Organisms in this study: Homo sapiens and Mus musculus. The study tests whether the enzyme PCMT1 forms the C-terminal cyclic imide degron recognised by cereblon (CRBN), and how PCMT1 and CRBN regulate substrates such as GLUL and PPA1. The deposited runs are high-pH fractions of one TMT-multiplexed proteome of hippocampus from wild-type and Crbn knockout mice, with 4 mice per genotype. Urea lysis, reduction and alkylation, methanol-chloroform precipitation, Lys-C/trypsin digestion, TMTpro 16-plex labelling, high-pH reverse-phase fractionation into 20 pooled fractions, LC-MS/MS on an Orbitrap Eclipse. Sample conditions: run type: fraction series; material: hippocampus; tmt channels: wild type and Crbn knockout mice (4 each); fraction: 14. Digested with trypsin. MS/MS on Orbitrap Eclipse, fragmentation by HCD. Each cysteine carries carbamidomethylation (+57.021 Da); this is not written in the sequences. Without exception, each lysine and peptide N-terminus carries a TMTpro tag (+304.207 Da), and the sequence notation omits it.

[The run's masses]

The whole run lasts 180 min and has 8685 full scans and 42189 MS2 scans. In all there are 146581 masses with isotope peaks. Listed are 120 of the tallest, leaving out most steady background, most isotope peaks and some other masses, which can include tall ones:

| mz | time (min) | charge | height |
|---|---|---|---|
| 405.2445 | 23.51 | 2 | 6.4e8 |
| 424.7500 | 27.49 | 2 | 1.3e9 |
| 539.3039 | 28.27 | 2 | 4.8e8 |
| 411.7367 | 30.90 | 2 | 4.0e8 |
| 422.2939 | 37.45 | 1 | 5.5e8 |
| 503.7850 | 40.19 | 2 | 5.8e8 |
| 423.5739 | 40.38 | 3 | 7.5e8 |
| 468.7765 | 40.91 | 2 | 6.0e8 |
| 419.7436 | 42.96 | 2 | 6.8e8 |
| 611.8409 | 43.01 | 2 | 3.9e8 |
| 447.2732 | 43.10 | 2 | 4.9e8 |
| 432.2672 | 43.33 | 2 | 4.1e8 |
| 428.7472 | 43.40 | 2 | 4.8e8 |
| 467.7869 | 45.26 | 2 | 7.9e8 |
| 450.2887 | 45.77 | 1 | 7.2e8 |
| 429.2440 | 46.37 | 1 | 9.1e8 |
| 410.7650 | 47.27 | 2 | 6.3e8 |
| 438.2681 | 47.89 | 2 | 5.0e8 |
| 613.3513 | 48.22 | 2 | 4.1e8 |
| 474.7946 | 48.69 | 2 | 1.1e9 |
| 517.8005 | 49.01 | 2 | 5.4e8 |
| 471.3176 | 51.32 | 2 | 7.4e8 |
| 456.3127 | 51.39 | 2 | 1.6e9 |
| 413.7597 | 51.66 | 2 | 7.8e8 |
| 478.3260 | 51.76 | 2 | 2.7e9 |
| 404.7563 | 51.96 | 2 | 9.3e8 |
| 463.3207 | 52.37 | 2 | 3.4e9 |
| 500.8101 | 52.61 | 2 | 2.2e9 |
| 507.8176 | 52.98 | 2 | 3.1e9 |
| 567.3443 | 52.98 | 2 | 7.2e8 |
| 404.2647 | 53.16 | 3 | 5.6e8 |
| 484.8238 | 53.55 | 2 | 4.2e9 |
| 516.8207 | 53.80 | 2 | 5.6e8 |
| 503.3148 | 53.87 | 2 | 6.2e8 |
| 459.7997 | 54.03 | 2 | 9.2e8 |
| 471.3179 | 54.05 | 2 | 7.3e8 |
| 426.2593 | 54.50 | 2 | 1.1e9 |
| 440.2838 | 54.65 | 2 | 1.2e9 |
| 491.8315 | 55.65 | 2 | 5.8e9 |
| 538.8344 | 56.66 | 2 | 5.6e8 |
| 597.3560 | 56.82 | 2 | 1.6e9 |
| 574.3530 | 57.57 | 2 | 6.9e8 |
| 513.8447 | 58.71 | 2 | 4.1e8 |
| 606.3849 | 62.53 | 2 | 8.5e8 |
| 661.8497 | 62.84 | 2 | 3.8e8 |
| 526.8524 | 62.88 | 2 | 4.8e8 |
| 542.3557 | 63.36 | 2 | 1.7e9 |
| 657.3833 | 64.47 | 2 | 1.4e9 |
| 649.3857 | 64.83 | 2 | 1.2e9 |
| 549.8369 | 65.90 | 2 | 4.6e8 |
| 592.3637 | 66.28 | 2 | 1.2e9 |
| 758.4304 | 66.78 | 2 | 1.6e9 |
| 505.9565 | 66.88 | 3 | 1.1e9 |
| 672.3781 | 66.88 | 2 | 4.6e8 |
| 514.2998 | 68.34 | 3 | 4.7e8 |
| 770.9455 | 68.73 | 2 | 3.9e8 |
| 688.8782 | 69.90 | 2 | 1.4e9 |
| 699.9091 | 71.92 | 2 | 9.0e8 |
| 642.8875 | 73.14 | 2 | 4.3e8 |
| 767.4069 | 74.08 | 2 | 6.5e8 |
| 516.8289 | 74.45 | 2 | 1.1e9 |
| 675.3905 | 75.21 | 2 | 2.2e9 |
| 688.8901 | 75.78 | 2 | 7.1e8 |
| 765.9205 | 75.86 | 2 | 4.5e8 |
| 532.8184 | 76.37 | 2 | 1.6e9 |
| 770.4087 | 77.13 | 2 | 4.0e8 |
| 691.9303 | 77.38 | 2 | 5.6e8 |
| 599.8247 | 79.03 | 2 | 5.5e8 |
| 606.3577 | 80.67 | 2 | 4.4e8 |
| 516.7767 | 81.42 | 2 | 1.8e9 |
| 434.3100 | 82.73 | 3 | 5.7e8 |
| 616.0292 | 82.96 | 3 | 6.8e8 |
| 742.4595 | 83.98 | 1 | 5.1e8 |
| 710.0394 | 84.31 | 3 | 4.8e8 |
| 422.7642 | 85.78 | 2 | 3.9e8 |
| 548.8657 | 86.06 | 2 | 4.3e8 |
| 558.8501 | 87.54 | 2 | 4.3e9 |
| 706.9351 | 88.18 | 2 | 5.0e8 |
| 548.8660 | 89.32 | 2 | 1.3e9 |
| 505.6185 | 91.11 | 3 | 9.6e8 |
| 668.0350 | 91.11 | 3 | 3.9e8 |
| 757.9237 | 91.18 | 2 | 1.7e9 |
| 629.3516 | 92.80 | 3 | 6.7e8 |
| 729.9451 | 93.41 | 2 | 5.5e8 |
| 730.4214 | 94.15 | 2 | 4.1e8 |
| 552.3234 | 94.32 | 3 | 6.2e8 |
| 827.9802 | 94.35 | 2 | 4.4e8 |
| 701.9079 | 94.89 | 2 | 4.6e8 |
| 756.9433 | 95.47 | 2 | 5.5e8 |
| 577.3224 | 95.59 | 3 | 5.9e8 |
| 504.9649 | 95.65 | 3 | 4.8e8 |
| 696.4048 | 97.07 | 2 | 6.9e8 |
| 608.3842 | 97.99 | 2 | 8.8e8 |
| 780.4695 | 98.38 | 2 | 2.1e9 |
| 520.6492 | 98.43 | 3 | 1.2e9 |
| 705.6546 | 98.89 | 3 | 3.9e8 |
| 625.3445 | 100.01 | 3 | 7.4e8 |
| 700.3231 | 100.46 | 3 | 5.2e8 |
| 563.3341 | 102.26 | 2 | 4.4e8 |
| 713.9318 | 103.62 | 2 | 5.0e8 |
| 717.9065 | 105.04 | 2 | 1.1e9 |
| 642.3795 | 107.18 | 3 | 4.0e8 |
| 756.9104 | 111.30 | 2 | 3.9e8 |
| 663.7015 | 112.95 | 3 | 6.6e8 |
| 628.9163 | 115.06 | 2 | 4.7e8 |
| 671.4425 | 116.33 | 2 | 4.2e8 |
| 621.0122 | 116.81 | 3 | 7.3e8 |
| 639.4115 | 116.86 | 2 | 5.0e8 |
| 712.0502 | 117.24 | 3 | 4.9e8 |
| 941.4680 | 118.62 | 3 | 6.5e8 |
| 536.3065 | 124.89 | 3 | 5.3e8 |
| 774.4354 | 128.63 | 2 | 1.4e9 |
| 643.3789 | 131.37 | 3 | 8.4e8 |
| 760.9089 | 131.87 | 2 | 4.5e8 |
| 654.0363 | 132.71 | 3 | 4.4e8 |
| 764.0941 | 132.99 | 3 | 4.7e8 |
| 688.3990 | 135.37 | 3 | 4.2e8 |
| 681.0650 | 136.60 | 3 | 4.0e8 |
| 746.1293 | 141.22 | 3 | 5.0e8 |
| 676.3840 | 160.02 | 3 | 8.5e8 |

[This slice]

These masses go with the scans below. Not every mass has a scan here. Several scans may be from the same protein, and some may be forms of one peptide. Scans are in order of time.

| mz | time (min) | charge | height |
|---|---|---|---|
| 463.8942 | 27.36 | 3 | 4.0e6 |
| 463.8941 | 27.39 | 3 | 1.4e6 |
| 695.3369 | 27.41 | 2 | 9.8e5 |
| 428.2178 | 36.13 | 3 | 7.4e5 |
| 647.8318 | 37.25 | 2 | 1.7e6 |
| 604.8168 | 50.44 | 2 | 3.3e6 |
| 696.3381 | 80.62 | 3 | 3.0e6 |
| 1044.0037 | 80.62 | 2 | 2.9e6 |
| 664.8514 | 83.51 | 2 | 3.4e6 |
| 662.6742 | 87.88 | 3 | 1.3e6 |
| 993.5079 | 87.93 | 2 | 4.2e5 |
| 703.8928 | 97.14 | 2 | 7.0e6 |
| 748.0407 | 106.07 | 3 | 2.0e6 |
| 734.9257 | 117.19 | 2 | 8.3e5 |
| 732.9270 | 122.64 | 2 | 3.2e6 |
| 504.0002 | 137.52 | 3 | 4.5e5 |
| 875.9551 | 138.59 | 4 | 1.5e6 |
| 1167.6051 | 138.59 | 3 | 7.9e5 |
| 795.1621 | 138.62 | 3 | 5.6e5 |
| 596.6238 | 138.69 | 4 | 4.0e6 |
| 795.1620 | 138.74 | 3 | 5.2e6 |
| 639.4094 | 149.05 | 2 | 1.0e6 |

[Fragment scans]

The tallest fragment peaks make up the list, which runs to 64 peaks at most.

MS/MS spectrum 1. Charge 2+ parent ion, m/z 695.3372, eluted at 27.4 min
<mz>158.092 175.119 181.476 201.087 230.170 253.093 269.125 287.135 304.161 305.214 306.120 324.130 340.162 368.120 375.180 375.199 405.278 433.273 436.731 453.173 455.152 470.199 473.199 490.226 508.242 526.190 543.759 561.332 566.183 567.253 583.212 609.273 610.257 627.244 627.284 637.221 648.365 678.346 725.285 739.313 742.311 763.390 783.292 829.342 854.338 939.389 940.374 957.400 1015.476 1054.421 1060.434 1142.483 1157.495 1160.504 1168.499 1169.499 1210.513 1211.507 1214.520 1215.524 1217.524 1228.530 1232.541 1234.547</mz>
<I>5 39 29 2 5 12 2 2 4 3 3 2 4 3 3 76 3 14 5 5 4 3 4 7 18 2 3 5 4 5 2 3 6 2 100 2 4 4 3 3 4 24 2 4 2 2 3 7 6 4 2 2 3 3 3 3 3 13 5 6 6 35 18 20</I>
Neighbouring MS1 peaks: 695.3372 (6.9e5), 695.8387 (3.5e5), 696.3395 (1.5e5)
Putative peptide: QQSDHDAER
Confidence in the match: almost certain
From: Plectin (Plec, Q9QXS1)
Fragment matches: 158.092 y1-NH3; 175.119 y1; 201.087 int(AE); 253.093 int(DH); 287.135 y2-NH3; 304.161 y2; 305.214 tag ion; 324.130 int(HDA); 368.120 int(DHD); 375.199 y3; 405.278 a1; 433.273 b1; 453.173 int(HDAE); 455.152 int(SDHD); 470.199 y8-H2O^2; 473.199 y4-NH3; 490.226 y4; 508.242 b6^2; 543.759 b7^2; 561.332 b2; 609.273 y5-H2O; 610.257 y5-NH3; 627.284 y5; 648.365 b3; 725.285 y6-NH3; 742.311 y6; 763.390 b4; 829.342 y7; 939.389 y8-H2O; 940.374 y8-NH3; 957.400 y8; 1015.476 b6

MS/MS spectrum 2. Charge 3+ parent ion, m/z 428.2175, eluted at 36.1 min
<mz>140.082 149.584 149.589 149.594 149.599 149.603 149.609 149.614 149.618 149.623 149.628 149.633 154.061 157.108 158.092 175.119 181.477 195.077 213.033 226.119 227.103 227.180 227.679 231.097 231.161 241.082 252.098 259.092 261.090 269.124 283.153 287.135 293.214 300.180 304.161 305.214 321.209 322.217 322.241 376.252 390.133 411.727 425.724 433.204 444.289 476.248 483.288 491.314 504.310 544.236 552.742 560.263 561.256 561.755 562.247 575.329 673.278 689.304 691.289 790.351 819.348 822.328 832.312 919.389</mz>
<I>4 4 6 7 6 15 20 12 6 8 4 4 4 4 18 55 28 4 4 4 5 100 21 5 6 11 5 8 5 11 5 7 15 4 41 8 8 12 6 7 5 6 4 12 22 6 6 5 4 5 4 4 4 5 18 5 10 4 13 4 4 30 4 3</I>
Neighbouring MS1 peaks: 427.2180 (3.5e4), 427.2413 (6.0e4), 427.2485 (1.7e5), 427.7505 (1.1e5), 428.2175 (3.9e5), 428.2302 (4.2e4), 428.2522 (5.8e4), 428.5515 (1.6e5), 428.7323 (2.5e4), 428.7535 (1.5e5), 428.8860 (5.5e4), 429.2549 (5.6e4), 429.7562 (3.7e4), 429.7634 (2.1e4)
Putative peptide: RMEEEER
Confidence in the match: almost certain
From: Plectin (Plec, Q9QXS1)
Fragment matches: 157.108 y1-H2O; 158.092 y1-NH3; 175.119 y1; 231.161 b1^2; 287.135 y2-NH3; 304.161 y2; 305.214 tag ion; 390.133 int(MEE); 425.724 b4^2; 433.204 y3; 544.236 y4-H2O; 562.247 y4; 575.329 b2-NH3; 673.278 y5-H2O; 691.289 y5; 822.328 y6

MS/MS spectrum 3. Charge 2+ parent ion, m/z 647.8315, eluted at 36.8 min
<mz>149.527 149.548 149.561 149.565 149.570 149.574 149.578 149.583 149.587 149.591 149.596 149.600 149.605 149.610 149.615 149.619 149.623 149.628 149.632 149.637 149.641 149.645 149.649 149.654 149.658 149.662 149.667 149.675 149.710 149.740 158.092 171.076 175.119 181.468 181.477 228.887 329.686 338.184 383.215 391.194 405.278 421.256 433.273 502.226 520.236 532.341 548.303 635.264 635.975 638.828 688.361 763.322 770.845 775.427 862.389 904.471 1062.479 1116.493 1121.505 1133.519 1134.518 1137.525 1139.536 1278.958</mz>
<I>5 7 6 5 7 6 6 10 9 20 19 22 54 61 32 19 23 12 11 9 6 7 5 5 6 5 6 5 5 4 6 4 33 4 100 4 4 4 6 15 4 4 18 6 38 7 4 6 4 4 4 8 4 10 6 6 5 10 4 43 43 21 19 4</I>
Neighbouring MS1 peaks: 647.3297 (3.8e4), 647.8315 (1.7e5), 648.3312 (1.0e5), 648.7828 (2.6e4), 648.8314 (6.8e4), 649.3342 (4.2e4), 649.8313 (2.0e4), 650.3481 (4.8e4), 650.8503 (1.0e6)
Putative peptide: QVQDESQ[Deamidated]R
Confidence in the match: almost certain
From: Plectin (Plec, Q9QXS1)
Fragment matches: 158.092 y1-NH3; 175.119 y1; 391.194 y3; 405.278 a1; 433.273 b1; 502.226 y4-H2O; 520.236 y4; 532.341 b2; 635.264 y5; 638.828 prec-H2O^2; 763.322 y6; 775.427 b4; 862.389 y7; 904.471 b5

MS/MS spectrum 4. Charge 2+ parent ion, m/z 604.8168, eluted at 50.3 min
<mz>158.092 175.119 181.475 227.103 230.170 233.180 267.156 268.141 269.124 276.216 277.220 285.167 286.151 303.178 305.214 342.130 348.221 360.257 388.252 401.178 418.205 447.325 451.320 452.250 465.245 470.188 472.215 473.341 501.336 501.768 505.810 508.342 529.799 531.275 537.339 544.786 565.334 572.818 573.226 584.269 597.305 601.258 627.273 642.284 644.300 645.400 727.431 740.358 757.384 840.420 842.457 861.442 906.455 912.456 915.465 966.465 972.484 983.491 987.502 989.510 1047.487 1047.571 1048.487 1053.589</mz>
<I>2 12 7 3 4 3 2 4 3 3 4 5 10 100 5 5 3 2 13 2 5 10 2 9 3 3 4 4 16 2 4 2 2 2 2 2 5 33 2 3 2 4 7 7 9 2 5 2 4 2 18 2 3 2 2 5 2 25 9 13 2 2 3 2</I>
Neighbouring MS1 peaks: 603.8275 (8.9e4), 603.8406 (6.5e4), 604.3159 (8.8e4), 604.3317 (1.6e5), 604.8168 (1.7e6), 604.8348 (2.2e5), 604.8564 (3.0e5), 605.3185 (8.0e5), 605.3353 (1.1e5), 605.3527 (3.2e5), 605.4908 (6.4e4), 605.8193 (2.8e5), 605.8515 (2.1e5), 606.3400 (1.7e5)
Putative peptide: M[Oxidation]IPEDQR
Confidence in the match: almost certain
From: Plectin (Plec, Q9QXS1)
Fragment matches: 158.092 y1-NH3; 175.119 y1; 285.167 y2-H2O; 286.151 y2-NH3; 303.178 y2; 305.214 tag ion; 342.130 int(PED); 401.178 y3-NH3; 418.205 y3; 452.250 b1; 470.188 int(PEDQ); 501.336 b2-CH4SO; 537.339 a2; 565.334 b2; 572.818 prec-CH4SO^2; 627.273 y5-NH3; 644.300 y5; 727.431 b4-CH4SO; 740.358 y6-NH3; 757.384 y6; 842.457 b5-CH4SO; 906.455 b5

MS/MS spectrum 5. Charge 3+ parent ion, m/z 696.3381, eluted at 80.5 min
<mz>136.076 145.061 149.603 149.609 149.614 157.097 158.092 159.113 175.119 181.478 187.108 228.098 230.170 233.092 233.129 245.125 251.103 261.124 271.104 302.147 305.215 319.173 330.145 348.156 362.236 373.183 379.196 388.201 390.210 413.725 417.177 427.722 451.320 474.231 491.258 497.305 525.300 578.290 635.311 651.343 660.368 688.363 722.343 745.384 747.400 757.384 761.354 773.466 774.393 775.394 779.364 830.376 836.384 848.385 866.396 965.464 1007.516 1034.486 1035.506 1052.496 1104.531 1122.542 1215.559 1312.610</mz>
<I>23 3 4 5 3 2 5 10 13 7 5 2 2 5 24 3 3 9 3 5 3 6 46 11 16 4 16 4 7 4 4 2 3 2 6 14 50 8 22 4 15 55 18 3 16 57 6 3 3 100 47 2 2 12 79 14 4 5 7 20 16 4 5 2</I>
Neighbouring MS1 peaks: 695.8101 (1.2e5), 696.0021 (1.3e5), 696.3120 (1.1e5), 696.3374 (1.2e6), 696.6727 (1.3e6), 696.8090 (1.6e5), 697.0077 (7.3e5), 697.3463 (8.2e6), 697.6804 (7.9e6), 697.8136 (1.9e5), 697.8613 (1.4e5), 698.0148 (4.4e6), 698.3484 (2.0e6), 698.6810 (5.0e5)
Putative peptide: GYYSPYSVSGSGSTAGSR
Confidence in the match: almost certain
From: Plectin (Plec, Q9QXS1)
Fragment matches: 136.076 immonium Y; 145.061 int(SG); 158.092 y1-NH3; 159.113 int(SV-CO); 175.119 y1; 187.108 int(SV); 233.092 int(YS-H2O); 233.129 int(PY-CO); 245.125 y2-NH3; 251.103 int(YS); 261.124 int(PY); 302.147 y3-NH3; 305.215 tag ion; 319.173 y3; 330.145 int(YSP-H2O); 348.156 int(YSP); 362.236 b1; 373.183 y4-NH3; 390.210 y4; 474.231 y5-NH3; 491.258 y5; 497.305 a2; 525.300 b2; 578.290 y6; 635.311 y7; 660.368 a3; 688.363 b3; 722.343 y8; 747.400 a4; 757.384 b4-H2O; 761.354 y9-H2O; 775.394 b4; 779.364 y9; 848.385 y10-H2O; 866.396 y10; 965.464 y11; 1007.516 a6; 1034.486 y12-H2O; 1035.506 b6; 1052.496 y12; 1104.531 b7-H2O; 1122.542 b7; 1215.559 y13; 1312.610 y14

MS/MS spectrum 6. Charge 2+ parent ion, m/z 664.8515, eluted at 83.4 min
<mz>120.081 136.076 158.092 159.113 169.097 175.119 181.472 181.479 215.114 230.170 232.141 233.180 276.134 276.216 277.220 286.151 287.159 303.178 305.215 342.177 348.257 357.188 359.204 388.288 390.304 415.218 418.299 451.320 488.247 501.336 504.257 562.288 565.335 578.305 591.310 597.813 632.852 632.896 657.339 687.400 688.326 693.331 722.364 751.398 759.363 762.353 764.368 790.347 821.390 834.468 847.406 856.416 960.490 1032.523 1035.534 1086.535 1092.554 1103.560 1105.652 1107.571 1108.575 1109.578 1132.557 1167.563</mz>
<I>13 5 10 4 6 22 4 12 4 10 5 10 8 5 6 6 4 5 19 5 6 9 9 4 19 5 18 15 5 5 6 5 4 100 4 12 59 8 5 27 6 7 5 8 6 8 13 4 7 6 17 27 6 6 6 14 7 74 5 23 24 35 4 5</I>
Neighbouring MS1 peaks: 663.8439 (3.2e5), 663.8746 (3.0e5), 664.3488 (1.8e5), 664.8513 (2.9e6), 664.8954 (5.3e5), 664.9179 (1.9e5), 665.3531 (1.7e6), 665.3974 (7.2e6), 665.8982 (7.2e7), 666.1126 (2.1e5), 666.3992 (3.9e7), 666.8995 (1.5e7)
Putative peptide: LM[Oxidation]ADFQAGR
Confidence in the match: almost certain
From: Plectin (Plec, Q9QXS1)
Fragment matches: 120.081 immonium F; 158.092 y1-NH3; 175.119 y1; 215.114 y2-NH3; 232.141 y2; 286.151 y3-NH3; 303.178 y3; 305.215 tag ion; 390.304 a1; 418.299 b1; 501.336 b2-CH4SO; 565.335 b2; 578.305 y5; 632.852 prec-CH4SO^2; 687.400 b4-CH4SO; 693.331 y6; 751.398 b4; 764.368 y7; 834.468 b5-CH4SO; 847.406 y8-CH4SO

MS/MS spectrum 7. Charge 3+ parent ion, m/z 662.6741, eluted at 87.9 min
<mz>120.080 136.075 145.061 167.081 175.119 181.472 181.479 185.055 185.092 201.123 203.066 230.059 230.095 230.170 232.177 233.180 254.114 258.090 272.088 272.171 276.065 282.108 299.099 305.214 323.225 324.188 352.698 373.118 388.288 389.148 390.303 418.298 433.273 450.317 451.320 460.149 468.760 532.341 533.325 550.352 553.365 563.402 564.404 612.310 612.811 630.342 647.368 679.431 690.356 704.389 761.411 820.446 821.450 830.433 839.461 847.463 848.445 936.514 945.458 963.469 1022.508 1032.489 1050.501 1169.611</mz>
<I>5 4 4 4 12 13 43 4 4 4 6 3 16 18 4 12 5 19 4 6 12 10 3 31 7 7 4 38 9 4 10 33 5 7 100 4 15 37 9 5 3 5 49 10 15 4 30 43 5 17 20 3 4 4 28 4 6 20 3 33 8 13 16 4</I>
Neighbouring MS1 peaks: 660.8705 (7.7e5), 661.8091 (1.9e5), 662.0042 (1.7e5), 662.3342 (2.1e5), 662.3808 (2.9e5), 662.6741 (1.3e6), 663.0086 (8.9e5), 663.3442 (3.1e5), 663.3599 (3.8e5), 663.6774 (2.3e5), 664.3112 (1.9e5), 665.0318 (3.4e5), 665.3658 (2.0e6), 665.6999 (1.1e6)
Putative peptide: LNN[Deamidated]GGSDSPCDLK
Confidence in the match: highly likely
Lower-ranked matches: LN[Deamidated]NGGSDSPCDLK (less likely)
The fragments leave the site open.
From: Rab11 family-interacting protein 2 (Rab11fip2, G3XA57)
Fragment matches for the first candidate: 145.061 int(GS); 167.081 int(SP-H2O); 185.055 int(SD-H2O); 185.092 int(SP); 203.066 int(SD); 230.095 int(PC-CO); 258.090 int(PC); 276.065 int(CD); 305.214 tag ion; 373.118 int(PCD); 389.148 int(CDL); 390.303 a1; 418.298 b1; 451.320 y1; 460.149 int(DSPC); 468.760 y5^2; 532.341 b2; 564.404 y2; 630.342 b3-NH3; 647.368 b3; 679.431 y3; 704.389 b4; 761.411 b5; 820.446 a6; 821.450 y4-H2O; 830.433 b6-H2O; 839.461 y4; 848.445 b6; 936.514 y5; 945.458 b7-H2O; 963.469 b7; 1022.508 a8; 1032.489 b8-H2O; 1050.501 b8

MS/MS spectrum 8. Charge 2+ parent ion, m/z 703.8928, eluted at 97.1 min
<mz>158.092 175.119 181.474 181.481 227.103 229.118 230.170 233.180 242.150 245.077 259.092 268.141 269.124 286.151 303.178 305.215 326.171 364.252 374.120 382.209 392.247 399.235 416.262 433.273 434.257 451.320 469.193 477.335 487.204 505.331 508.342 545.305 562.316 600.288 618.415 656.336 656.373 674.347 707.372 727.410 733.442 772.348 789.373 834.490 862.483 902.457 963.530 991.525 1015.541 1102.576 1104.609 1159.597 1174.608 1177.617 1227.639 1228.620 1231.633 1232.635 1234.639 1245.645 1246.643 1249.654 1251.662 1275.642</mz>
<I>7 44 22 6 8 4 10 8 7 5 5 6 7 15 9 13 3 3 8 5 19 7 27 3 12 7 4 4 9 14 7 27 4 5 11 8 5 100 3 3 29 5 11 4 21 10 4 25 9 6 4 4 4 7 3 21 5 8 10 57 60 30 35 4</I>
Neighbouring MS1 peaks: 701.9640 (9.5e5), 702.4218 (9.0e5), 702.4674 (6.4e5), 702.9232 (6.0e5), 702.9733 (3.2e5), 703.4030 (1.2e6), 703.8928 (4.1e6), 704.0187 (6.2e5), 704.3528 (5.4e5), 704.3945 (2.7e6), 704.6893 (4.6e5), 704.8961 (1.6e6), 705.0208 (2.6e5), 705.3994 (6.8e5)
Putative peptide: SILDEELQR
Confidence in the match: almost certain
From: Plectin (Plec, Q9QXS1)
Fragment matches: 158.092 y1-NH3; 175.119 y1; 229.118 int(LD); 242.150 int(LQ); 245.077 int(DE); 259.092 int(EE); 286.151 y2-NH3; 303.178 y2; 305.215 tag ion; 364.252 a1; 374.120 int(DEE); 392.247 b1; 399.235 y3-NH3; 416.262 y3; 477.335 a2; 487.204 int(LDEE); 505.331 b2; 545.305 y4; 618.415 b3; 656.336 y5-H2O; 674.347 y5; 733.442 b4; 772.348 y6-NH3; 789.373 y6; 834.490 a5; 862.483 b5; 902.457 y7; 963.530 a6; 991.525 b6; 1015.541 y8; 1104.609 b7

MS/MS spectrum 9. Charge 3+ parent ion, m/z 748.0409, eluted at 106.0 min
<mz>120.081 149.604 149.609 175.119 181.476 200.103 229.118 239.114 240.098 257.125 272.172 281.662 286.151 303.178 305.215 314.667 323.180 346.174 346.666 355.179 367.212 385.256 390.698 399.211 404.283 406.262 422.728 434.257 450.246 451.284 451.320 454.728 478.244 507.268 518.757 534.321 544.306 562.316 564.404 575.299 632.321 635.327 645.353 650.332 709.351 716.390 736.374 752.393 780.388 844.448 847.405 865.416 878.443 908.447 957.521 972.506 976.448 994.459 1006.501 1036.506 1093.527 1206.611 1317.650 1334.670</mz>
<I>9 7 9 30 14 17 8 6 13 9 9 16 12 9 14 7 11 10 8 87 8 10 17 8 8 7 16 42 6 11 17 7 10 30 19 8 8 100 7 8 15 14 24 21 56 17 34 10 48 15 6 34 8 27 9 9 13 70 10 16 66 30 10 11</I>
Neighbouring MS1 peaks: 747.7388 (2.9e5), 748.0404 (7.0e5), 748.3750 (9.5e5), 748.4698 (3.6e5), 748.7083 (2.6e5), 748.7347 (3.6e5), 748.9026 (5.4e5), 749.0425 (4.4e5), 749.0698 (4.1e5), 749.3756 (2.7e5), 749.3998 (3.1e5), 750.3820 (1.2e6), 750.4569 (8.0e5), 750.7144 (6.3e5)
Putative peptide: EQM[Oxidation]AQQLVEETQGFQR
Confidence in the match: almost certain
From: Plectin (Plec, Q9QXS1)
Fragment matches: 120.081 immonium F; 175.119 y1; 200.103 int(AQ); 229.118 int(VE); 257.125 int(QQ); 286.151 y2-NH3; 303.178 y2; 305.215 tag ion; 406.262 a1; 434.257 b1; 450.246 y3; 507.268 y4; 534.321 a2; 544.306 b2-H2O; 562.316 b2; 635.327 y5; 645.353 b3-CH4SO; 709.351 b3; 716.390 b4-CH4SO; 736.374 y6; 752.393 a4; 780.388 b4; 844.448 b5-CH4SO; 847.405 y7-H2O; 865.416 y7; 908.447 b5; 972.506 b6-CH4SO; 976.448 y8-H2O; 994.459 y8; 1036.506 b6; 1093.527 y9; 1206.611 y10; 1317.650 y11-NH3; 1334.670 y11

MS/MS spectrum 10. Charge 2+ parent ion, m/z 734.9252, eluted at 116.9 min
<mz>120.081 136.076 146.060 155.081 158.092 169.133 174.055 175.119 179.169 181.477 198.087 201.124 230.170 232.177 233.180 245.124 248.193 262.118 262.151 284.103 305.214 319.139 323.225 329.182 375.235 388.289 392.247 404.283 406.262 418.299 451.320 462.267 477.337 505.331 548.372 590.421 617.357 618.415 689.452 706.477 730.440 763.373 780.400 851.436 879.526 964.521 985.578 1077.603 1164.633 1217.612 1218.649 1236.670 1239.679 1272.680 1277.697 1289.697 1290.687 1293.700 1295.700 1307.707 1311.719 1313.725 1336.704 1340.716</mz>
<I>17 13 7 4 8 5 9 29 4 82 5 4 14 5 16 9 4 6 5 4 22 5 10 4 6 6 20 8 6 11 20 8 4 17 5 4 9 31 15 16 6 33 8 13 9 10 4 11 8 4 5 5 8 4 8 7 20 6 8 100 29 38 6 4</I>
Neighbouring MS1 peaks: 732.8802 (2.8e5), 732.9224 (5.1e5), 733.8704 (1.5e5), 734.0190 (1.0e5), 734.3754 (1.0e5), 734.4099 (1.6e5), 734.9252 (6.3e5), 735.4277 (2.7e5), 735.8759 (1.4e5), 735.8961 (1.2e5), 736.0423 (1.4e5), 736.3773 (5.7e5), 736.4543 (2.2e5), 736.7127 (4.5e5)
Putative peptide: SLLAW[Trp->Kynurenin]QSLSR
Confidence in the match: highly likely
From: Plectin (Plec, Q9QXS1)
Fragment matches: 158.092 y1-NH3; 175.119 y1; 245.124 y2-NH3; 262.151 y2; 305.214 tag ion; 329.182 int(QSL); 375.235 y3; 392.247 b1; 462.267 y4; 477.337 a2; 505.331 b2; 590.421 a3; 618.415 b3; 689.452 b4; 763.373 y6-NH3; 780.400 y6; 851.436 y7; 879.526 b5; 964.521 y8; 1077.603 y9; 1277.697 b9-NH3

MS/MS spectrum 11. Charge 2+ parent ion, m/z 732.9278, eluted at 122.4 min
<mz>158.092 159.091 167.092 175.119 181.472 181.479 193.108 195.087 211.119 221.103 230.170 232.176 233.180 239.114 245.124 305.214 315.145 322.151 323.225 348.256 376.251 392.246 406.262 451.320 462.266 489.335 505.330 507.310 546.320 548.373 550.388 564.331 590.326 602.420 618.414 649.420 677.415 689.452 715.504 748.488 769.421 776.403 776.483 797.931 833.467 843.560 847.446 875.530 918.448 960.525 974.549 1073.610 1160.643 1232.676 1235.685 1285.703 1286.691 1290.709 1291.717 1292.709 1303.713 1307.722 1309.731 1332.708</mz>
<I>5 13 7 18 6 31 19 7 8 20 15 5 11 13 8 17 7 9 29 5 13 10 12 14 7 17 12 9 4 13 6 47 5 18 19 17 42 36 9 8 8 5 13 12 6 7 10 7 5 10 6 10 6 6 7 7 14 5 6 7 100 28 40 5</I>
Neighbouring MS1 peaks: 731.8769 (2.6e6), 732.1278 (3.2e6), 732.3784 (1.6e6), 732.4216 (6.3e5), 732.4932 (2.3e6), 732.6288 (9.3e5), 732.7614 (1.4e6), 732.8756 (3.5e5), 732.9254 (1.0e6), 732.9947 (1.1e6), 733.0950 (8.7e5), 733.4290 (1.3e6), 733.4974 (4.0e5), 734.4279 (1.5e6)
Relative to scan 10, this peptide measures about 3.99 Da lighter. The peaks in common include that scan's b1, b2, b3, b4, y1 and y4. Moved by the same mass: scan 10's b5 to 875.530, y6 to 776.403, y7 to 847.446, y8 to 960.525, y9 to 1073.610.
Putative peptide: SLLAWQSLSR
Confidence in the match: almost certain
From: Plectin (Plec, Q9QXS1)
Fragment matches: 158.092 y1-NH3; 159.091 immonium W; 175.119 y1; 245.124 y2-NH3; 305.214 tag ion; 392.246 b1; 462.266 y4; 505.330 b2; 590.326 y5; 618.414 b3; 689.452 b4; 776.403 y6; 847.446 y7; 875.530 b5; 960.525 y8; 1073.610 y9

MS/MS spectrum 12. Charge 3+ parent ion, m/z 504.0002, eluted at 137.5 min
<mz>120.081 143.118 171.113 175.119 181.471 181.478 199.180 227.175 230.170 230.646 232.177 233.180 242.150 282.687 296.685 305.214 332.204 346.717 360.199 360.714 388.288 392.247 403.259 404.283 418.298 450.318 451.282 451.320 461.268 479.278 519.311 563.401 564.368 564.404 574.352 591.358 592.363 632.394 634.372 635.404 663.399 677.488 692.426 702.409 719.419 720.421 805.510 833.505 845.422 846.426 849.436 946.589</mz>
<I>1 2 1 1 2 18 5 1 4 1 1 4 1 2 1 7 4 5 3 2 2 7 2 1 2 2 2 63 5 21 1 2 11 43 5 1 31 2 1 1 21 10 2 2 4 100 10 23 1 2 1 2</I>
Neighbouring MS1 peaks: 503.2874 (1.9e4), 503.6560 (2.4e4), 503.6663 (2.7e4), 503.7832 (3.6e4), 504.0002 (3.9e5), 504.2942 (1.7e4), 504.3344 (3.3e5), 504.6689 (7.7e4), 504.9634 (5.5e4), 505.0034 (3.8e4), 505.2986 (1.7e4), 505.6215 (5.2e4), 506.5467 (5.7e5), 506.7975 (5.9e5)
Putative peptide: SSIAGLLLK
Confidence in the match: almost certain
From: Plectin (Plec, Q9QXS1)
Fragment matches: 143.118 int(GL-CO); 171.113 int(GL); 199.180 int(LL-CO); 227.175 int(LL); 242.150 int(IAG); 305.214 tag ion; 392.247 b1; 451.282 a2; 451.320 y1; 461.268 b2-H2O; 479.278 b2; 564.368 a3; 564.404 y2; 574.352 b3-H2O; 592.363 b3; 635.404 a4; 663.399 b4; 677.488 y3; 692.426 a5; 702.409 b5-H2O; 720.421 b5; 805.510 a6; 833.505 b6; 946.589 b7

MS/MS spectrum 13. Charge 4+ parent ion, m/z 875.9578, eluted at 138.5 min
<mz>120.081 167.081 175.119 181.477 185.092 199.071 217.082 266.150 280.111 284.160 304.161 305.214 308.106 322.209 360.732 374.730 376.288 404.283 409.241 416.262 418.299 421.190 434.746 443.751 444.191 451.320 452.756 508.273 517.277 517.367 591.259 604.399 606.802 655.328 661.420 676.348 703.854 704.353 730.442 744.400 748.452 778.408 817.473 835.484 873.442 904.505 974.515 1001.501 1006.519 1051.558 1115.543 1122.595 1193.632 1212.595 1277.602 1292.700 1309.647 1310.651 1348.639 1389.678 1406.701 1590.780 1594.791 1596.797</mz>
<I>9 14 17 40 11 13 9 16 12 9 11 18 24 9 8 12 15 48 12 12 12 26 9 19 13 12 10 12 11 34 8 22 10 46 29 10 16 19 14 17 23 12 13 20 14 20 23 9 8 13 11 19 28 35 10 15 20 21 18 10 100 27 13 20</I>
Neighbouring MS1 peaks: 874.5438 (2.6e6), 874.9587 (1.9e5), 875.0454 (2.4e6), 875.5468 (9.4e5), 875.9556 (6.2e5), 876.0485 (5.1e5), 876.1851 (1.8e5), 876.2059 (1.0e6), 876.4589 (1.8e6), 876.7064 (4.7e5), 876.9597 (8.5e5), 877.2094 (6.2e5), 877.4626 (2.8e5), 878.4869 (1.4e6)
Putative peptide: VLSGSSSEAAVPSVCFLVPPPNQEAQEAVAR
Confidence in the match: almost certain
From: Plectin (Plec, Q9QXS1)
Fragment matches: 120.081 immonium F; 167.081 int(PS-H2O); 175.119 y1; 185.092 int(PS); 199.071 int(SE-H2O); 217.082 int(SE); 266.150 int(VPS-H2O); 280.111 int(CF-CO); 284.160 int(VPS); 305.214 tag ion; 308.106 int(CF); 376.288 a1; 404.283 b1; 416.262 y4; 421.190 int(CFL); 444.191 int(PSVC); 517.367 b2; 591.259 int(PSVCF); 604.399 b3; 606.802 y11^2; 655.328 y12^2; 661.420 b4; 703.854 y13^2; 704.353 y13^2 iso1; 730.442 b5-H2O; 744.400 y7; 748.452 b5; 817.473 b6-H2O; 835.484 b6; 873.442 y8; 904.505 b7-H2O; 1001.501 y9; 1051.558 b8; 1115.543 y10; 1122.595 b9; 1193.632 b10; 1212.595 y11; 1292.700 b11; 1309.647 y12; 1310.651 y12 iso1; 1389.678 y13-NH3; 1406.701 y13
Likely interfering peptide: VAGMDVELTVEER, 2+, precursor 876.46. Ions: 304.161 y2; 778.408 b5; 974.515 y8; 1006.519 b7; 1277.602 y11; 1348.639 y12

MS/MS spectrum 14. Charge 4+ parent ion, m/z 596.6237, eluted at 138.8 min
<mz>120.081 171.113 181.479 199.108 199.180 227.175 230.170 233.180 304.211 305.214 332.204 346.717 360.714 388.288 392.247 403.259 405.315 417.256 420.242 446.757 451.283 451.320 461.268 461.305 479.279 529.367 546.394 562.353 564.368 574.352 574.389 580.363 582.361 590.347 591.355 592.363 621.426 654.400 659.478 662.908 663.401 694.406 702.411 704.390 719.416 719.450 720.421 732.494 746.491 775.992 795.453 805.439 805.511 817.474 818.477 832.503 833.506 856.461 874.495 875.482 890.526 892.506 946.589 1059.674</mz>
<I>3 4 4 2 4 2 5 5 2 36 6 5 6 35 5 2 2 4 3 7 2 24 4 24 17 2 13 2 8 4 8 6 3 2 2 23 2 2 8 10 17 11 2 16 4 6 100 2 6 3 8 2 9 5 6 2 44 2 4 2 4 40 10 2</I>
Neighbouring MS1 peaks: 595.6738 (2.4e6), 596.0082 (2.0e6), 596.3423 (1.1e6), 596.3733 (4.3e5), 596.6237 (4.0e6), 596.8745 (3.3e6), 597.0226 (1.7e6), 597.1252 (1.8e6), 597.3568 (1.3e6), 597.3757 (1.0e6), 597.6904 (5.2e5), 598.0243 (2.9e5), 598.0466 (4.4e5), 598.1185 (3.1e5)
Relative to scan 12, this peptide measures about 873.49 Da heavier. Recurring here: scan 12's b1, b2, b3, b4, b5, b6, b7 and y1.
Putative peptide: SSIAGLLLKPTNEK
Confidence in the match: almost certain
From: Plectin (Plec, Q9QXS1)
Fragment matches: 171.113 int(GL); 199.108 int(PT); 199.180 int(LL-CO); 227.175 int(LL); 305.214 tag ion; 392.247 b1; 446.757 y5^2; 451.283 a2; 451.320 y1; 461.268 b2-H2O; 479.279 b2; 546.394 int(LK); 562.353 y2-H2O; 564.368 a3; 574.352 b3-H2O; 580.363 y2; 592.363 b3; 654.400 y6-NH3^2; 659.478 int(LLK); 662.908 y6^2; 663.401 b4; 694.406 y3; 702.411 b5-H2O; 719.450 y7^2; 720.421 b5; 746.491 b9^2; 775.992 y8^2; 795.453 y4; 805.511 a6; 833.506 b6; 874.495 y5-H2O; 875.482 y5-NH3; 892.506 y5; 946.589 b7; 1059.674 b8

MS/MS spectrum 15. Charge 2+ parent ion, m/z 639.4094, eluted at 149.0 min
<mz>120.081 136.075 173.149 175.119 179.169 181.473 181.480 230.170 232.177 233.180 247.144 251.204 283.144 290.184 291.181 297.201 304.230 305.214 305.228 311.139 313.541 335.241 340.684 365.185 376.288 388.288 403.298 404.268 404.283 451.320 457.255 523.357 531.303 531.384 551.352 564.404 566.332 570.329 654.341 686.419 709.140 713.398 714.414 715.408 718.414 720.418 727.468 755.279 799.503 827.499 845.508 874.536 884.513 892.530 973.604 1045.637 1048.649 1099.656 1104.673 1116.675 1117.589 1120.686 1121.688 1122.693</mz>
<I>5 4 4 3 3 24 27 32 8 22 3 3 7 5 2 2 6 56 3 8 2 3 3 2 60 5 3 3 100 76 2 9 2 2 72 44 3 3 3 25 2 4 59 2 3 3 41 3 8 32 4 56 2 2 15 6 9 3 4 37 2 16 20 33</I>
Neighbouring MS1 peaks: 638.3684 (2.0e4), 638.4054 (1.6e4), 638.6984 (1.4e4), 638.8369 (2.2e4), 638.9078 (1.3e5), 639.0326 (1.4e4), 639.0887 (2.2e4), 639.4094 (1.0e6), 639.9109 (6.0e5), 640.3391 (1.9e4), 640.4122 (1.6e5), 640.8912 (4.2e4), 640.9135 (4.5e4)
Putative peptide: no confident match

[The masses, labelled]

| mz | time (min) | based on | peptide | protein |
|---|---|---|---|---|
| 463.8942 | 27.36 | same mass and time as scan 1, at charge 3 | QQSDHDAER | Plec |
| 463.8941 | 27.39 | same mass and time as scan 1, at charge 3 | QQSDHDAER | Plec |
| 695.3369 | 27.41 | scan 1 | QQSDHDAER | Plec |
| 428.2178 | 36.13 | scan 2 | RMEEEER | Plec |
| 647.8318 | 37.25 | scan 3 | QVQDESQ[Deamidated]R | Plec |
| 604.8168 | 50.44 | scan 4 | M[Oxidation]IPEDQR | Plec |
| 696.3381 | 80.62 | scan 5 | GYYSPYSVSGSGSTAGSR | Plec |
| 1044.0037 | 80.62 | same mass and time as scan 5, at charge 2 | GYYSPYSVSGSGSTAGSR | Plec |
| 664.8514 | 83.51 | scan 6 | LM[Oxidation]ADFQAGR | Plec |
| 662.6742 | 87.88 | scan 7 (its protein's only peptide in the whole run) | LNN[Deamidated]GGSDSPCDLK (site uncertain) | Rab11fip2 (rests on one peptide) |
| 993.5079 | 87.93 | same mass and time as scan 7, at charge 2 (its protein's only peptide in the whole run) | LNN[Deamidated]GGSDSPCDLK (site uncertain) | Rab11fip2 (rests on one peptide) |
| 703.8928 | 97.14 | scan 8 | SILDEELQR | Plec |
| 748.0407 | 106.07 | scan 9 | EQM[Oxidation]AQQLVEETQGFQR | Plec |
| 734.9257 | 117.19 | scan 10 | SLLAW[Trp->Kynurenin]QSLSR | Plec |
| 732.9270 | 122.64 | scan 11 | SLLAWQSLSR | Plec |
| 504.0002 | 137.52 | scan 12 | SSIAGLLLK | Plec |
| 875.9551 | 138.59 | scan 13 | VLSGSSSEAAVPSVCFLVPPPNQEAQEAVAR | Plec |
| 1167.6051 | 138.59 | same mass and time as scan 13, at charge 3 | VLSGSSSEAAVPSVCFLVPPPNQEAQEAVAR | Plec |
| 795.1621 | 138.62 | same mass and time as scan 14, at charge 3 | SSIAGLLLKPTNEK | Plec |
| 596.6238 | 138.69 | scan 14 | SSIAGLLLKPTNEK | Plec |
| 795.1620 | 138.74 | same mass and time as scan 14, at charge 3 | SSIAGLLLKPTNEK | Plec |
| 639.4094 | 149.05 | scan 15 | unknown | - |

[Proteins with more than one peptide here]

- Scans 1, 2, 3, 4, 5, 6, 8, 9, 10, 11, 12, 13 and 14: 12 peptides of Plectin (Plec, Q9QXS1). These scans cover residues 986-1016, 1037-1046, 1488-1494, 1647-1654, 2348-2356, 2496-2511, 2584-2592, 2840-2853, 3739-3745, 3748-3756 and 4617-4634 of its 4691 residues.